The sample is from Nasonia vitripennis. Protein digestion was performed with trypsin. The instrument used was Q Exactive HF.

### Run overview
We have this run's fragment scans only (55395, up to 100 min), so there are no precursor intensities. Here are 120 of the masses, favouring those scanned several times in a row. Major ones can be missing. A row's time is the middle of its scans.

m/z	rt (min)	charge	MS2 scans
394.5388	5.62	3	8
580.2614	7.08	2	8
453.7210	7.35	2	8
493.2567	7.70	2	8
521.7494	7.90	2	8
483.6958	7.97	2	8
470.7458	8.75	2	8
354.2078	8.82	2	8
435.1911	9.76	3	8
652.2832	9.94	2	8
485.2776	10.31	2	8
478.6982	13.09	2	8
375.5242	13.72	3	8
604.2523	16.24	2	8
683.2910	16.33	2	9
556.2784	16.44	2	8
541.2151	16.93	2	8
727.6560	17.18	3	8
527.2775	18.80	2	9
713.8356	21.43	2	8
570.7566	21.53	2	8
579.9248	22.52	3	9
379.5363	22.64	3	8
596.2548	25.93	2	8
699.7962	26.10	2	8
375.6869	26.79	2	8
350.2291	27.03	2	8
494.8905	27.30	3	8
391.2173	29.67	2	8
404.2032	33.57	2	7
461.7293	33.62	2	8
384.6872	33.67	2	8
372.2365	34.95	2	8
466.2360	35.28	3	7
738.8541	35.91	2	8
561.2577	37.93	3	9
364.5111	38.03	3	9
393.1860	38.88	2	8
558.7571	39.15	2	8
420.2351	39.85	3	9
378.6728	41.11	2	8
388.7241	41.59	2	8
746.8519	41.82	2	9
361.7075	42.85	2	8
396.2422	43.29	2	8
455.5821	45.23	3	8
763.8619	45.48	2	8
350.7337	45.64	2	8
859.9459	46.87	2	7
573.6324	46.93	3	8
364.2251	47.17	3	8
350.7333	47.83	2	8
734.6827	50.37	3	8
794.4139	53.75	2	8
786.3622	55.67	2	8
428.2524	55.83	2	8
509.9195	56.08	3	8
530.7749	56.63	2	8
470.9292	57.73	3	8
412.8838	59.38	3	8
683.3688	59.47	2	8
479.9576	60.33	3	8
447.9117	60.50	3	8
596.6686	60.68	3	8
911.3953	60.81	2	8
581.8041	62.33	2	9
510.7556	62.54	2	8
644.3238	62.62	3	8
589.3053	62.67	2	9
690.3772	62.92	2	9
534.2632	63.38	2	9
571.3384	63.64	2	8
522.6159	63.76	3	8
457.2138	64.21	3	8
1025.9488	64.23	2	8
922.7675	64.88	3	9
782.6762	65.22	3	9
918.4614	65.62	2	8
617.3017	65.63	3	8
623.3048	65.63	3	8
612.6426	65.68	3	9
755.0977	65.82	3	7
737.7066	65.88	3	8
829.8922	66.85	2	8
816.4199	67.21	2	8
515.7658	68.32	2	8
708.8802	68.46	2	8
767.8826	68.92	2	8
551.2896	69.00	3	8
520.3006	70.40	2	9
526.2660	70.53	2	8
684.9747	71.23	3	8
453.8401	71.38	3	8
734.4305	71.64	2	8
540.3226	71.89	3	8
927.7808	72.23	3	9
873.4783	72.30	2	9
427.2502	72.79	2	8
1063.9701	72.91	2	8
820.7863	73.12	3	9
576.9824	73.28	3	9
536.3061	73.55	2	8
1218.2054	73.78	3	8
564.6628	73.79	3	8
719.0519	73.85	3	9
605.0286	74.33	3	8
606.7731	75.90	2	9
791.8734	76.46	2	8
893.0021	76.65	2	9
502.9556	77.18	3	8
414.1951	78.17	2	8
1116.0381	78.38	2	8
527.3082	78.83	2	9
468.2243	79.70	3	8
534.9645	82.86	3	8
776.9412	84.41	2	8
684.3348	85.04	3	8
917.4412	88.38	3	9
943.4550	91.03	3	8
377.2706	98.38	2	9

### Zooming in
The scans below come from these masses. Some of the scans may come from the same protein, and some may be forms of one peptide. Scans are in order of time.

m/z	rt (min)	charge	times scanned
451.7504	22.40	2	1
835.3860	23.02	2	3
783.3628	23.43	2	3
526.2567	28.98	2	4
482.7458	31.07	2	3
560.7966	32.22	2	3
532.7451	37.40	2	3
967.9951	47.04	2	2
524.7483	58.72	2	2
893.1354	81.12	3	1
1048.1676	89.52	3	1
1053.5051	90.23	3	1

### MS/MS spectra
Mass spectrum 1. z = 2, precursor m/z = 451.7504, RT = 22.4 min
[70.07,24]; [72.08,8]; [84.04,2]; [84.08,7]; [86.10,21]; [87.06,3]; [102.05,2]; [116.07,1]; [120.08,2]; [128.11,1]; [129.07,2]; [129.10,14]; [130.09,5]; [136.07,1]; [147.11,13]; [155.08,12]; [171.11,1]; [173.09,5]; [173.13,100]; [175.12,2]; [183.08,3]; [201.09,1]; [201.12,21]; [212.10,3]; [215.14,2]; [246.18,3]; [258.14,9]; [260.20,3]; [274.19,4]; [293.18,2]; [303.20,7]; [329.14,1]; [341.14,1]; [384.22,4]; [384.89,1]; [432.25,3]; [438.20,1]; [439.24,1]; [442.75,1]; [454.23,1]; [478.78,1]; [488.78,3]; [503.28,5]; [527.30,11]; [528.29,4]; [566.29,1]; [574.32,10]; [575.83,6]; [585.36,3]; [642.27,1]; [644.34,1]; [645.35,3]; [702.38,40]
Best hit: SLGAAAEGVK
Conf.: confident
Protein: Glycine N-methyltransferase (A0A7M6UCS4)
Assigned peaks: 147.11 (y1 +K), 246.18 (y2 +V), 303.20 (y3 +G), 432.25 (y4 +E), 503.28 (y5 +A), 574.32 (y6 +A), 645.35 (y7 +A), 702.38 (y8 +G), 201.12 (b2 +SL), 258.14 (b3 +G), 129.10 (y1-H2O), 130.09 (y1-NH3), 173.13 (a2), 442.75 (p-H2O++), 129.07 (internal-GA), 171.11 (internal-LG), 183.08 (internal-AE-H2O), 201.09 (internal-AE), 329.14 (internal-AAEG), 72.08 (imm V), 84.04 (imm E-H2O), 84.08 (imm K-NH3), 86.10 (imm L/I), 102.05 (imm E)

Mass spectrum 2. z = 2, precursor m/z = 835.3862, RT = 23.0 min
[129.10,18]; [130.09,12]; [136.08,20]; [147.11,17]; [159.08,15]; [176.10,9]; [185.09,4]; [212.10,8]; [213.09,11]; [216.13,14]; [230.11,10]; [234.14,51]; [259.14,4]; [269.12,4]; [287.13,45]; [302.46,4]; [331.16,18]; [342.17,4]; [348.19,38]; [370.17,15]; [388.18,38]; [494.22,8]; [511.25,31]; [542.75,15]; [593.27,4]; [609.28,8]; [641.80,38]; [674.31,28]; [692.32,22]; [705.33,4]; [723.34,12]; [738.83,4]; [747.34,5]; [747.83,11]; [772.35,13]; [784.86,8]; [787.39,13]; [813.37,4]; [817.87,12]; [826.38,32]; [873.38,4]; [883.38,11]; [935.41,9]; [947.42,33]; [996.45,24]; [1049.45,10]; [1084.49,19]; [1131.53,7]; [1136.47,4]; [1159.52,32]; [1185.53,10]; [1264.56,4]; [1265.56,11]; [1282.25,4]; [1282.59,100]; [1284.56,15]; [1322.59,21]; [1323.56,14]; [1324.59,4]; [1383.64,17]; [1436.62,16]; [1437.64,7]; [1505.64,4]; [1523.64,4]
Best hit: TGQTPTHC[+57.0215]IYYNSK
Conf.: confident
Protein: Glycine N-methyltransferase (A0A7M6UCS4)
Assigned peaks: 147.11 (y1 +K), 234.14 (y2 +S), 348.19 (y3 +N), 511.25 (y4 +Y), 674.31 (y5 +Y), 787.39 (y6 +I), 947.42 (y7 +C[+57.0215]), 1084.49 (y8 +H), 542.75 (y8++), 1185.53 (y9 +T), 593.27 (y9++), 1282.59 (y10 +P), 641.80 (y10++), 1383.64 (y11 +T), 692.32 (y11++), 784.86 (y13++ +GQ), 159.08 (b2 +TG), 287.13 (b3 +Q), 388.18 (b4 +T), 723.34 (b7 +PTH), 883.38 (b8 +C[+57.0215]), 996.45 (b9 +I), 1159.52 (b10 +Y), 1322.59 (b11 +Y), 1436.62 (b12 +N), 1523.64 (b13 +S), 129.10 (y1-H2O), 130.09 (y1-NH3), 216.13 (y2-H2O), 331.16 (y3-NH3), 494.22 (y4-NH3), 1265.56 (y10-NH3), 747.34 (y12-H2O++), 747.83 (y12-NH3++), 269.12 (b3-H2O), 370.17 (b4-H2O), 705.33 (b7-H2O), 1505.64 (b13-H2O), 259.14 (a3), 826.38 (p-H2O++), 212.10 (internal-QT-H2O), 230.11 (internal-QT), 609.28 (internal-PTHC[+57.0215]I), 772.35 (internal-PTHC[+57.0215]IY), 136.08 (imm Y)

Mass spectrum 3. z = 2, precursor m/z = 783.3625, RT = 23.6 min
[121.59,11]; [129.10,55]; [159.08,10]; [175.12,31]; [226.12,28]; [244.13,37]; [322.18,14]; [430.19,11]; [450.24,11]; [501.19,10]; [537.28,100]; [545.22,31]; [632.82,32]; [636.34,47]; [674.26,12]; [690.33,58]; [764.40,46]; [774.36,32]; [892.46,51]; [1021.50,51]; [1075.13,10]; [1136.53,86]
Best hit: GEDKDEQQVSQFR
Conf.: confident
Protein: Glycine N-methyltransferase (A0A7M6UCS4)
Assigned peaks: 175.12 (y1 +R), 322.18 (y2 +F), 450.24 (y3 +Q), 537.28 (y4 +S), 636.34 (y5 +V), 764.40 (y6 +Q), 892.46 (y7 +Q), 1021.50 (y8 +E), 1136.53 (y9 +D), 632.82 (y10++ +K), 690.33 (y11++ +D), 430.19 (b4), 545.22 (b5 +D), 674.26 (b6 +E), 159.08 (a2), 774.36 (p-H2O++), 244.13 (internal-DK), 501.19 (internal-DEQQ)

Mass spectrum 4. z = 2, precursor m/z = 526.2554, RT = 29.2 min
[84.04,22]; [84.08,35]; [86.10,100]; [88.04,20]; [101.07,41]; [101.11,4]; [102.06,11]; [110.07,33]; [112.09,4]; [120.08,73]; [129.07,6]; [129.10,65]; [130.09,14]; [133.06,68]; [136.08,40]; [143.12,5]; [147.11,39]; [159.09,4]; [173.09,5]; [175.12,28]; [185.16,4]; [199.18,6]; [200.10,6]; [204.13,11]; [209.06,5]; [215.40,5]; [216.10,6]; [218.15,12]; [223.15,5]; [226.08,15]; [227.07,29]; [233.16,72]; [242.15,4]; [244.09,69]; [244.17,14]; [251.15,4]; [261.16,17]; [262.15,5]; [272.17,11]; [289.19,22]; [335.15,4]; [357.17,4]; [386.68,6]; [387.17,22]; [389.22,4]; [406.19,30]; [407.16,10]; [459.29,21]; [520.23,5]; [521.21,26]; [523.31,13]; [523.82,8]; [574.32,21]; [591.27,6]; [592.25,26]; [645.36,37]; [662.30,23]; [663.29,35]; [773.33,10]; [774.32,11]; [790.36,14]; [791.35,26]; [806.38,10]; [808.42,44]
Best hit: DQYADGIAAK
Conf.: confident
Protein: Glycine N-methyltransferase (A0A7M6UCS4)
Assigned peaks: 147.11 (y1 +K), 218.15 (y2 +A), 289.19 (y3 +A), 459.29 (y5 +GI), 574.32 (y6 +D), 645.36 (y7 +A), 808.42 (y8 +Y), 244.09 (b2 +DQ), 407.16 (b3 +Y), 129.10 (y1-H2O), 130.09 (y1-NH3), 226.08 (b2-H2O), 227.07 (b2-NH3), 88.04 (a1), 216.10 (a2), 242.15 (internal-GIA), 357.17 (internal-ADGI), 84.04 (imm Q-NH3), 84.08 (imm K-NH3), 86.10 (imm L/I), 101.07 (imm Q), 101.11 (imm K), 136.08 (imm Y)

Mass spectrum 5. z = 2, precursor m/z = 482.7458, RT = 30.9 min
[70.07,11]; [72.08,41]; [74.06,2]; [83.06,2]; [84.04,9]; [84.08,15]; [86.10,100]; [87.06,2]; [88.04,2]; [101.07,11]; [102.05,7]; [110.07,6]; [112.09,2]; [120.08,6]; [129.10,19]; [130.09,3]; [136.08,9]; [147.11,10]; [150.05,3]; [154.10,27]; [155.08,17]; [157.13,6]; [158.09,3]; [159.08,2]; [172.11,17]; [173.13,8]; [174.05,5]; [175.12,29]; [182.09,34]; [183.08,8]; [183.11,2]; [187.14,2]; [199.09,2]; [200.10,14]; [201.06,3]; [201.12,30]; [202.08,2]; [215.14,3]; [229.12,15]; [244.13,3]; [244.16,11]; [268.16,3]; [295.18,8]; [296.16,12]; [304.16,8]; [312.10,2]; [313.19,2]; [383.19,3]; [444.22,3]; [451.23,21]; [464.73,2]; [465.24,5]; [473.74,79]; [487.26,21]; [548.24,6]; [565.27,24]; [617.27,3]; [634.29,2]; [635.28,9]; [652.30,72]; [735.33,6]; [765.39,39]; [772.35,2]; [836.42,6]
Best hit: QALSNFER
Conf.: confident
Protein: Glycine N-methyltransferase (A0A7M6UCS4)
Assigned peaks: 175.12 (y1 +R), 304.16 (y2 +E), 451.23 (y3 +F), 565.27 (y4 +N), 652.30 (y5 +S), 765.39 (y6 +L), 383.19 (y6++), 836.42 (y7 +A), 200.10 (b2 +QA), 313.19 (b3 +L), 158.09 (y1-NH3), 548.24 (y4-NH3), 635.28 (y5-NH3), 182.09 (b2-H2O), 183.08 (b2-NH3), 295.18 (b3-H2O), 296.16 (b3-NH3), 772.35 (b7-H2O), 101.07 (a1), 172.11 (a2), 473.74 (p-H2O++), 173.13 (internal-LS-CO), 183.11 (internal-LS-H2O), 201.12 (internal-LS), 202.08 (internal-SN), 84.04 (imm E-H2O), 86.10 (imm L/I), 87.06 (imm N), 102.05 (imm E), 112.09 (imm R-NH3), 120.08 (imm F)

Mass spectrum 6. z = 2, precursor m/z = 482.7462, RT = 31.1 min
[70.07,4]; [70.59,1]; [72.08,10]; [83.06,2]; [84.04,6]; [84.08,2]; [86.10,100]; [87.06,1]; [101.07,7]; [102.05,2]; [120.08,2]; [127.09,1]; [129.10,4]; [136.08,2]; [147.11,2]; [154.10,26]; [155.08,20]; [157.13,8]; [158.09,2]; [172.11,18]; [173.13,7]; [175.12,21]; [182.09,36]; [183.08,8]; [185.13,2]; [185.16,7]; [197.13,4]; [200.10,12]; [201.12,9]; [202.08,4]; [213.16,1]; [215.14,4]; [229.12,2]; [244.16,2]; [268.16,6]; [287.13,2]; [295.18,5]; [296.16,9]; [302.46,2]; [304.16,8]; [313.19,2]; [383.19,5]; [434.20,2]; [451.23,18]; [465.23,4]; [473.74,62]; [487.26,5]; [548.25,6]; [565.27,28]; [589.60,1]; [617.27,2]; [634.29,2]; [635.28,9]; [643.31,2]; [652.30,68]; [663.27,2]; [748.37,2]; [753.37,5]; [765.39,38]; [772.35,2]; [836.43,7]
The same precursor as scan 5 and at about the same time. Shared peaks include that scan's b3, y1, y2, y3, y4, y5, y6 and y6++.
Best hit: QALSNFER
Conf.: confident
Protein: Glycine N-methyltransferase (A0A7M6UCS4)
Assigned peaks: 175.12 (y1 +R), 304.16 (y2 +E), 451.23 (y3 +F), 565.27 (y4 +N), 652.30 (y5 +S), 765.39 (y6 +L), 383.19 (y6++), 200.10 (b2 +QA), 313.19 (b3 +L), 158.09 (y1-NH3), 287.13 (y2-NH3), 434.20 (y3-NH3), 548.25 (y4-NH3), 634.29 (y5-H2O), 635.28 (y5-NH3), 748.37 (y6-NH3), 182.09 (b2-H2O), 183.08 (b2-NH3), 295.18 (b3-H2O), 296.16 (b3-NH3), 643.31 (b6-H2O), 101.07 (a1), 172.11 (a2), 473.74 (p-H2O++), 157.13 (internal-AL-CO), 173.13 (internal-LS-CO), 185.13 (internal-AL), 201.12 (internal-LS), 202.08 (internal-SN), 84.04 (imm E-H2O), 86.10 (imm L/I), 87.06 (imm N), 102.05 (imm E), 120.08 (imm F)

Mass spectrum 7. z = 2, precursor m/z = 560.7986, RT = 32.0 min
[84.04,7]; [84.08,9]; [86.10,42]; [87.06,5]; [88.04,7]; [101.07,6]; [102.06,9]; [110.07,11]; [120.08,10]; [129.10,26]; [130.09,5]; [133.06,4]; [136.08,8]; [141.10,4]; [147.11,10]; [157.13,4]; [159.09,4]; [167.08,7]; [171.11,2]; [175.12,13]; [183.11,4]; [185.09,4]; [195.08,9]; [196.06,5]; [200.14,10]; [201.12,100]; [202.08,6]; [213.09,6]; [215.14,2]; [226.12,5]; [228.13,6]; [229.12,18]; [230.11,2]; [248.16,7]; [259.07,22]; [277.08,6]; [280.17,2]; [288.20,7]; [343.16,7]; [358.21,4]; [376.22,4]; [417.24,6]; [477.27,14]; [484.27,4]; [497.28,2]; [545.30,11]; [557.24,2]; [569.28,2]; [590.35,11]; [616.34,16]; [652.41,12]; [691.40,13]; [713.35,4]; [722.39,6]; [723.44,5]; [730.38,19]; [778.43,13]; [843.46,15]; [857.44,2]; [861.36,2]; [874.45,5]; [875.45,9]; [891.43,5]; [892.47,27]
Best hit: DINSTITQTK
Conf.: confident
Protein: MICOS complex subunit MIC10 (100114008, A0A7M7G6J6)
Assigned peaks: 147.11 (y1 +K), 248.16 (y2 +T), 376.22 (y3 +Q), 477.27 (y4 +T), 590.35 (y5 +I), 691.40 (y6 +T), 778.43 (y7 +S), 892.47 (y8 +N), 229.12 (b2 +DI), 343.16 (b3 +N), 129.10 (y1-H2O), 130.09 (y1-NH3), 358.21 (y3-H2O), 874.45 (y8-H2O), 875.45 (y8-NH3), 88.04 (a1), 201.12 (a2), 200.14 (internal-IN-CO), 202.08 (internal-NS), 215.14 (internal-TI), 228.13 (internal-IN), 230.11 (internal-TQ), 84.04 (imm Q-NH3), 84.08 (imm K-NH3), 86.10 (imm L/I), 87.06 (imm N), 101.07 (imm Q)

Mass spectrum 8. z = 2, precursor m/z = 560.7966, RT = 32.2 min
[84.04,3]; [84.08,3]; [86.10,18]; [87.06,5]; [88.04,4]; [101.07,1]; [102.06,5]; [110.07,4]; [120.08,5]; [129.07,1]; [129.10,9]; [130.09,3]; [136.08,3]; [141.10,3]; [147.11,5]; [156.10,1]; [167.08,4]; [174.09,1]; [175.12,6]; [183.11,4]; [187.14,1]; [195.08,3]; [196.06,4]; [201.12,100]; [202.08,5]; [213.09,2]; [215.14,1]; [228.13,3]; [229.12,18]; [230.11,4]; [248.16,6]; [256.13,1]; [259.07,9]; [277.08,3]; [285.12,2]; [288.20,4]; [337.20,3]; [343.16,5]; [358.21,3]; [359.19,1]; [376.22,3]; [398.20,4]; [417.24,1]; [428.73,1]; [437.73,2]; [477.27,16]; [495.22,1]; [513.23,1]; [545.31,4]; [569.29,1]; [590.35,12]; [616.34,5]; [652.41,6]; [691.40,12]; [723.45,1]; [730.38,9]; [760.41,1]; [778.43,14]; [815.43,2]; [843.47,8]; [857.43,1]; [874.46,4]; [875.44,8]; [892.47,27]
Same precursor as scan 7 and at about the same time. Recurring here: that scan's y1, y2, y3, y4, y5, y6, y7 and y8.
Best hit: DINSTITQTK
Conf.: confident
Protein: MICOS complex subunit MIC10 (100114008, A0A7M7G6J6)
Assigned peaks: 147.11 (y1 +K), 248.16 (y2 +T), 376.22 (y3 +Q), 477.27 (y4 +T), 590.35 (y5 +I), 691.40 (y6 +T), 778.43 (y7 +S), 892.47 (y8 +N), 229.12 (b2 +DI), 343.16 (b3 +N), 129.10 (y1-H2O), 130.09 (y1-NH3), 358.21 (y3-H2O), 359.19 (y3-NH3), 337.20 (y6-H2O++), 760.41 (y7-H2O), 874.46 (y8-H2O), 875.44 (y8-NH3), 437.73 (y8-H2O++), 513.23 (b5-H2O), 88.04 (a1), 201.12 (a2), 174.09 (internal-NS-CO), 187.14 (internal-TI-CO), 202.08 (internal-NS), 215.14 (internal-TI), 228.13 (internal-IN), 230.11 (internal-TQ), 84.04 (imm Q-NH3), 84.08 (imm K-NH3), 86.10 (imm L/I), 87.06 (imm N), 101.07 (imm Q)

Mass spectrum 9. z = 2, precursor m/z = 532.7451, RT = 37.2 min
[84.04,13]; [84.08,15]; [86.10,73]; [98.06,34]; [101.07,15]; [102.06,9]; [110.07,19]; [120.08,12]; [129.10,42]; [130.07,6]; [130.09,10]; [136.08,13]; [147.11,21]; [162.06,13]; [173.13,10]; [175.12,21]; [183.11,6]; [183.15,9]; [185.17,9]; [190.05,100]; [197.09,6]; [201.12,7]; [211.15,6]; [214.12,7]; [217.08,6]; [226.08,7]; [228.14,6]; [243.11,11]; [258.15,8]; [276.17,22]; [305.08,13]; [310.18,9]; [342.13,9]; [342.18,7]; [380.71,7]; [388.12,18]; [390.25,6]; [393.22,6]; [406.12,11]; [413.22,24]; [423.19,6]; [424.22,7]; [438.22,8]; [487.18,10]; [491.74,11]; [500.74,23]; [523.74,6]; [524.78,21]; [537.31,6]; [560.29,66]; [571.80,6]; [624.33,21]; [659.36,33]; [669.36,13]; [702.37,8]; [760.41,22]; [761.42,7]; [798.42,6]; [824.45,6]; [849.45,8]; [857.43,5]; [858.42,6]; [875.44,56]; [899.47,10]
Best hit: [+42.0106]-M[+15.9949]DTVFHTR
Conf.: confident
Protein: Glycine N-methyltransferase (A0A7M6UCS4)
Assigned peaks: 175.12 (y1 +R), 276.17 (y2 +T), 413.22 (y3 +H), 560.29 (y4 +F), 659.36 (y5 +V), 760.41 (y6 +T), 380.71 (y6++), 875.44 (y7 +D), 438.22 (y7++), 190.05 (b1 +[+42.0106]-M[+15.9949]), 305.08 (b2 +D), 406.12 (b3 +T), 857.43 (y7-H2O), 342.13 (b3-CH4SO), 388.12 (b3-H2O), 487.18 (b4-H2O), 162.06 (a1), 500.74 (p-CH4SO++), 523.74 (p-H2O++), 173.13 (internal-TV-CO), 183.11 (internal-TV-H2O), 201.12 (internal-TV), 217.08 (internal-DT), 110.07 (imm H), 120.08 (imm F)

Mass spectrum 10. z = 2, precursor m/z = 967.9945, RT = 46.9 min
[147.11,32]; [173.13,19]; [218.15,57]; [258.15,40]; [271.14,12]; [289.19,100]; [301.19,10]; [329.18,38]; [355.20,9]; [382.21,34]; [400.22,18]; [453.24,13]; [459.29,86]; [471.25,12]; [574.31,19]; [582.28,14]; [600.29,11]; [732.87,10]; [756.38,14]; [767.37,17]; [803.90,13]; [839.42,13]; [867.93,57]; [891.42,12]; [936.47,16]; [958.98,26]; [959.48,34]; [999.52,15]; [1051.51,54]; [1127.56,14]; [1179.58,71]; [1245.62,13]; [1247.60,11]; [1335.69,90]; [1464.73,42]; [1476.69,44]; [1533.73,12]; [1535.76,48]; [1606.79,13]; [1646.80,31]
Against scan 4, the neutral mass is about 883.48 Da heavier. Shared peaks include scan 4's y1, y2, y3, y5 and y6. Moved by the same mass: that scan's b2 to 1127.56 (b12 here).
Best hit: SLGAAAEGVKDQYADGIAAK
Conf.: confident
Protein: Glycine N-methyltransferase (A0A7M6UCS4)
Assigned peaks: 147.11 (y1 +K), 218.15 (y2 +A), 289.19 (y3 +A), 459.29 (y5 +GI), 574.31 (y6 +D), 936.47 (y9 +QYA), 1051.51 (y10 +D), 1179.58 (y11 +K), 1335.69 (y13 +GV), 1464.73 (y14 +E), 732.87 (y14++), 1535.76 (y15 +A), 1606.79 (y16 +A), 803.90 (y16++), 839.42 (y17++ +A), 867.93 (y18++ +G), 258.15 (b3 +SLG), 329.18 (b4 +A), 400.22 (b5 +A), 471.25 (b6 +A), 600.29 (b7 +E), 756.38 (b9 +GV), 999.52 (b11 +KD), 1127.56 (b12 +Q), 1476.69 (b15 +YAD), 1533.73 (b16 +G), 767.37 (b16++), 1646.80 (b17 +I), 382.21 (b5-H2O), 453.24 (b6-H2O), 582.28 (b7-H2O), 173.13 (a2), 958.98 (p-H2O++), 959.48 (p-NH3++), 271.14 (internal-GAAA)

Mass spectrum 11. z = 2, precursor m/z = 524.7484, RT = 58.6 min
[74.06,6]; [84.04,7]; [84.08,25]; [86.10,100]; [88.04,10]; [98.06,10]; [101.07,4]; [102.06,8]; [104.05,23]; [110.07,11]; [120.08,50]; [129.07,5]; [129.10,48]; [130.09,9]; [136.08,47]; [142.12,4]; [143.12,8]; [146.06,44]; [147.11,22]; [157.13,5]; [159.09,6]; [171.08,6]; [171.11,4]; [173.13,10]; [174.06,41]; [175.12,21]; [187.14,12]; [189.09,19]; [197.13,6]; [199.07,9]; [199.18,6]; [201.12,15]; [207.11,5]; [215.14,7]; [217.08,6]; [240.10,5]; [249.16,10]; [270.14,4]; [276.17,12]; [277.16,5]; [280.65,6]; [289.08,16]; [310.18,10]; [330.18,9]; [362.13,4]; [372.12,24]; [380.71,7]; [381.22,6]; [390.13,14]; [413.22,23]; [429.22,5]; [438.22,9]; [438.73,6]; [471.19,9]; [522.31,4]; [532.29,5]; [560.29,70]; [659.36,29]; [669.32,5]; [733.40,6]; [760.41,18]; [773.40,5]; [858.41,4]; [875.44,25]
Compared with scan 9, this peptide measures about 15.99 Da lighter. Shared peaks include scan 9's y2, y3, y4, y5, y6, y6++, y7 and y7++. Moved by the same mass: that scan's b1 to 174.06, b2 to 289.08, b3 to 390.13.
Best hit: [+42.0106]-MDTVFHTR
Conf.: confident
Protein: Glycine N-methyltransferase (A0A7M6UCS4)
Assigned peaks: 175.12 (y1 +R), 276.17 (y2 +T), 413.22 (y3 +H), 560.29 (y4 +F), 280.65 (y4++), 659.36 (y5 +V), 330.18 (y5++), 760.41 (y6 +T), 380.71 (y6++), 875.44 (y7 +D), 438.22 (y7++), 174.06 (b1 +[+42.0106]-M), 289.08 (b2 +D), 390.13 (b3 +T), 858.41 (y7-NH3), 429.22 (y7-H2O++), 372.12 (b3-H2O), 471.19 (b4-H2O), 146.06 (a1), 362.13 (a3), 173.13 (internal-TV-CO), 189.09 (internal-DT-CO), 199.07 (internal-DT-H2O), 201.12 (internal-TV), 217.08 (internal-DT), 74.06 (imm T), 88.04 (imm D), 104.05 (imm M), 110.07 (imm H), 120.08 (imm F)

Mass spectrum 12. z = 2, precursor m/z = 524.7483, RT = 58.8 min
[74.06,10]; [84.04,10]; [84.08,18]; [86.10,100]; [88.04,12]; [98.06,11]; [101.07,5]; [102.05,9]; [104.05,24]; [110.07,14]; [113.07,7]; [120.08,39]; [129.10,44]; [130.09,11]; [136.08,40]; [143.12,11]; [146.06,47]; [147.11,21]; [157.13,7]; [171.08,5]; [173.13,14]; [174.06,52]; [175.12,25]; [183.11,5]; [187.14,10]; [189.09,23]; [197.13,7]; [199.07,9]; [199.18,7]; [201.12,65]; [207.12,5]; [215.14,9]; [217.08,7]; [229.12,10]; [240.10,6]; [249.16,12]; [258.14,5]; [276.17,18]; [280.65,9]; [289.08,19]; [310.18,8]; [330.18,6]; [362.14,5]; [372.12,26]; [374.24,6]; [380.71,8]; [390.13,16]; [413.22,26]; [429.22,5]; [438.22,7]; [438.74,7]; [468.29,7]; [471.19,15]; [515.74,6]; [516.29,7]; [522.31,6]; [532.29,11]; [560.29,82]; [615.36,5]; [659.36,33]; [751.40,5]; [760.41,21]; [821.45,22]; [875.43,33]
Same precursor as scan 11 and at about the same time. Shared peaks include scan 11's y4, y4++, y5, y5++, y6, y6++, y7 and y7++.
Best hit: [+42.0106]-MDTVFHTR
Conf.: confident
Protein: Glycine N-methyltransferase (A0A7M6UCS4)
Assigned peaks: 175.12 (y1 +R), 276.17 (y2 +T), 413.22 (y3 +H), 560.29 (y4 +F), 280.65 (y4++), 659.36 (y5 +V), 330.18 (y5++), 760.41 (y6 +T), 380.71 (y6++), 875.43 (y7 +D), 438.22 (y7++), 174.06 (b1 +[+42.0106]-M), 289.08 (b2 +D), 390.13 (b3 +T), 429.22 (y7-H2O++), 372.12 (b3-H2O), 471.19 (b4-H2O), 146.06 (a1), 362.14 (a3), 515.74 (p-H2O++), 173.13 (internal-TV-CO), 183.11 (internal-TV-H2O), 189.09 (internal-DT-CO), 199.07 (internal-DT-H2O), 201.12 (internal-TV), 217.08 (internal-DT), 74.06 (imm T), 88.04 (imm D), 104.05 (imm M), 110.07 (imm H), 120.08 (imm F)

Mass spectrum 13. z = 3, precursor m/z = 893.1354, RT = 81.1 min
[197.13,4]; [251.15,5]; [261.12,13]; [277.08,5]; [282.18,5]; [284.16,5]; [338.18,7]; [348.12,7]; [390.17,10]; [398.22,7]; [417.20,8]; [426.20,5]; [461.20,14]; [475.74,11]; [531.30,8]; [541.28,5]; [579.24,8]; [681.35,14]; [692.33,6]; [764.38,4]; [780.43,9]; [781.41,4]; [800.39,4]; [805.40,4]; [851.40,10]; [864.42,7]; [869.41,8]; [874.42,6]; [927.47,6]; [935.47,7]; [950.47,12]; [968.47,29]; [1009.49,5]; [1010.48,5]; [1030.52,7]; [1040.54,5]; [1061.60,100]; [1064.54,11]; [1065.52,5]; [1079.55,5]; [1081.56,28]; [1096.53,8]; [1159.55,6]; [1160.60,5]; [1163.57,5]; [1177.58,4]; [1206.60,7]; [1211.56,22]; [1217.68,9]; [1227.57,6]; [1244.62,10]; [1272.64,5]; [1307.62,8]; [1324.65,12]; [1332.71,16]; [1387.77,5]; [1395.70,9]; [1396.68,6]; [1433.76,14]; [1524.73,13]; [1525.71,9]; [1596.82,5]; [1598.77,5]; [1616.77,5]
Best hit: HTQSINTSVLYTN[+0.9840]GVPALVTLEYR
Conf.: probable
Protein: Glycine N-methyltransferase (A0A7M6UCS4)
Assigned peaks: 338.18 (y2 +YR), 681.35 (y5 +TLE), 780.43 (y6 +V), 1061.60 (y9 +PAL), 531.30 (y9++), 1217.68 (y11 +GV), 1332.71 (y12 +N[+0.9840]), 1433.76 (y13 +T), 1596.82 (y14 +Y), 869.41 (b8), 968.47 (b9 +V), 1081.56 (b10 +L), 541.28 (b10++), 1244.62 (b11 +Y), 1616.77 (b15), 851.40 (b8-H2O), 426.20 (b8-H2O++), 950.47 (b9-H2O), 475.74 (b9-H2O++), 1064.54 (b10-NH3), 1598.77 (b15-H2O), 800.39 (b15-NH3++), 1040.54 (b20-H2O++), 197.13 (internal-VP), 282.18 (internal-PAL)

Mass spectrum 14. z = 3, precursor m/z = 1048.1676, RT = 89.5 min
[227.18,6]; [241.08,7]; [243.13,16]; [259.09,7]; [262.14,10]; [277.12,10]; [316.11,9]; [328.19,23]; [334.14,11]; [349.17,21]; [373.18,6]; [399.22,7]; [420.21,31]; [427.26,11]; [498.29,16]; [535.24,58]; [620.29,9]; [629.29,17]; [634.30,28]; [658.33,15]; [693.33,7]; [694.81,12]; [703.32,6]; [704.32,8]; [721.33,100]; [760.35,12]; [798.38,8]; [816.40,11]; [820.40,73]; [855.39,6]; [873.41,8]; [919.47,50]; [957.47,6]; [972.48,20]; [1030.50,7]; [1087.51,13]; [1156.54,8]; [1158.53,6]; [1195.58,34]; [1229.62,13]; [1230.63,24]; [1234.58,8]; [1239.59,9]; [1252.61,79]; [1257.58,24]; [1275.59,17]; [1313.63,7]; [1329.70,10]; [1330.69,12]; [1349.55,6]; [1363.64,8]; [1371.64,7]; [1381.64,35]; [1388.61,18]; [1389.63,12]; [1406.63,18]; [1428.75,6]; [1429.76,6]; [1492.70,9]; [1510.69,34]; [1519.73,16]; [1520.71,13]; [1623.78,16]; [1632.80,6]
Best hit: VLDVAC[+57.0215]GTGVDSTMLLEEGFEVVSVDASDK
Conf.: confident
Protein: Glycine N-methyltransferase (A0A7M6UCS4)
Assigned peaks: 262.14 (y2 +DK), 349.17 (y3 +S), 420.21 (y4 +A), 535.24 (y5 +D), 634.30 (y6 +V), 721.33 (y7 +S), 820.40 (y8 +V), 919.47 (y9 +V), 1195.58 (y11 +FE), 1252.61 (y12 +G), 1381.64 (y13 +E), 1510.69 (y14 +E), 1623.78 (y15 +L), 328.19 (b3 +VLD), 427.26 (b4 +V), 498.29 (b5 +A), 658.33 (b6 +C[+57.0215]), 873.41 (b9 +GTG), 972.48 (b10 +V), 1087.51 (b11 +D), 1275.59 (b13 +ST), 1406.63 (b14 +M), 1519.73 (b15 +L), 1632.80 (b16 +L), 703.32 (y7-H2O), 1030.50 (y10-H2O), 1363.64 (y13-H2O), 798.38 (b8-H2O), 855.39 (b9-H2O), 1156.54 (b12-H2O), 1257.58 (b13-H2O), 1388.61 (b14-H2O), 227.18 (internal-LL), 241.08 (internal-EE-H2O), 243.13 (internal-LE), 259.09 (internal-EE), 277.12 (internal-FE), 316.11 (internal-EEG), 334.14 (internal-EGF), 399.22 (internal-LDVA)

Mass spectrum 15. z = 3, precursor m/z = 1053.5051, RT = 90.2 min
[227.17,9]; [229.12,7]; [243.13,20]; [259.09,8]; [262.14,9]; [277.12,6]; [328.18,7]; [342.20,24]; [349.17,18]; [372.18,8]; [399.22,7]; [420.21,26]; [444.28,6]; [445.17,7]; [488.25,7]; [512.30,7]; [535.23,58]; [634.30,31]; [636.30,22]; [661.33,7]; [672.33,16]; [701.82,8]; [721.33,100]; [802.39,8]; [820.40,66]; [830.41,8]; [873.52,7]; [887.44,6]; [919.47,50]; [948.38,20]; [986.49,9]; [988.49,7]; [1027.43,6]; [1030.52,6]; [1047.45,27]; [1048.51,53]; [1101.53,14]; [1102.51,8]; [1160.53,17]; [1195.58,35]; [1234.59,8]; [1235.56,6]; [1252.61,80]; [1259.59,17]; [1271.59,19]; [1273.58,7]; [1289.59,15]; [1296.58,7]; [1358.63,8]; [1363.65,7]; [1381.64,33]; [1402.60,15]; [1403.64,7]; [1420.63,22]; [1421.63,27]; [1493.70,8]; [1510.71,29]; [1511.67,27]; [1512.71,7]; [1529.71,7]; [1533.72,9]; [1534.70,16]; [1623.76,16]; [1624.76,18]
Relative to scan 14, the neutral mass is about 16.01 Da heavier. Recurring here: that scan's y7, y8, y9, y11, y12, y13, y14 and y15.
Best hit: VLDVAC[+57.0215]GTGVDSTM[+15.9949]LLEEGFEVVSVDASDK
Conf.: probable
Protein: Glycine N-methyltransferase (A0A7M6UCS4)
Assigned peaks: 262.14 (y2 +DK), 349.17 (y3 +S), 420.21 (y4 +A), 535.23 (y5 +D), 634.30 (y6 +V), 721.33 (y7 +S), 820.40 (y8 +V), 919.47 (y9 +V), 1048.51 (y10 +E), 1195.58 (y11 +F), 1252.61 (y12 +G), 1381.64 (y13 +E), 1510.71 (y14 +E), 1623.76 (y15 +L), 328.18 (b3 +VLD), 802.39 (y8-H2O), 1234.59 (y12-H2O), 1235.56 (y12-NH3), 1363.65 (y13-H2O), 1358.63 (b14-CH4SO), 227.17 (internal-LL), 229.12 (internal-LD), 243.13 (internal-LE), 259.09 (internal-EE), 277.12 (internal-FE), 372.18 (internal-LEE), 399.22 (internal-LDVA), 1624.76 (y15 isotope)

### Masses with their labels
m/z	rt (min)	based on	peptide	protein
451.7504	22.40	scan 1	SLGAAAEGVK	Glycine N-methyltransferase (A0A7M6UCS4)
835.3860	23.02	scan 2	TGQTPTHC[+57.0215]IYYNSK	Glycine N-methyltransferase (A0A7M6UCS4)
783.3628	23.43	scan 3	GEDKDEQQVSQFR	Glycine N-methyltransferase (A0A7M6UCS4)
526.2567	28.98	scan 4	DQYADGIAAK	Glycine N-methyltransferase (A0A7M6UCS4)
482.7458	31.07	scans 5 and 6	QALSNFER	Glycine N-methyltransferase (A0A7M6UCS4)
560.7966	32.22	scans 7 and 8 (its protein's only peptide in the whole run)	DINSTITQTK	MICOS complex subunit MIC10 (A0A7M7G6J6) (rests on one peptide)
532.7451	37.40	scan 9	[+42.0106]-M[+15.9949]DTVFHTR	Glycine N-methyltransferase (A0A7M6UCS4)
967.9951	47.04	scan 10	SLGAAAEGVKDQYADGIAAK	Glycine N-methyltransferase (A0A7M6UCS4)
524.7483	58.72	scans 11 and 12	[+42.0106]-MDTVFHTR	Glycine N-methyltransferase (A0A7M6UCS4)
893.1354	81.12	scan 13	HTQSINTSVLYTN[+0.9840]GVPALVTLEYR	Glycine N-methyltransferase (A0A7M6UCS4)
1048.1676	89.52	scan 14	VLDVAC[+57.0215]GTGVDSTMLLEEGFEVVSVDASDK	Glycine N-methyltransferase (A0A7M6UCS4)
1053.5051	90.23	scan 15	VLDVAC[+57.0215]GTGVDSTM[+15.9949]LLEEGFEVVSVDASDK	Glycine N-methyltransferase (A0A7M6UCS4)

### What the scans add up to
- Scans 1, 2, 3, 4, 5, 6, 9, 10, 11, 12, 13, 14 and 15: 9 peptides of Glycine N-methyltransferase (A0A7M6UCS4). These scans cover residues 1-28, 60-89, 157-164, 185-222 and 231-243 of its 294 residues.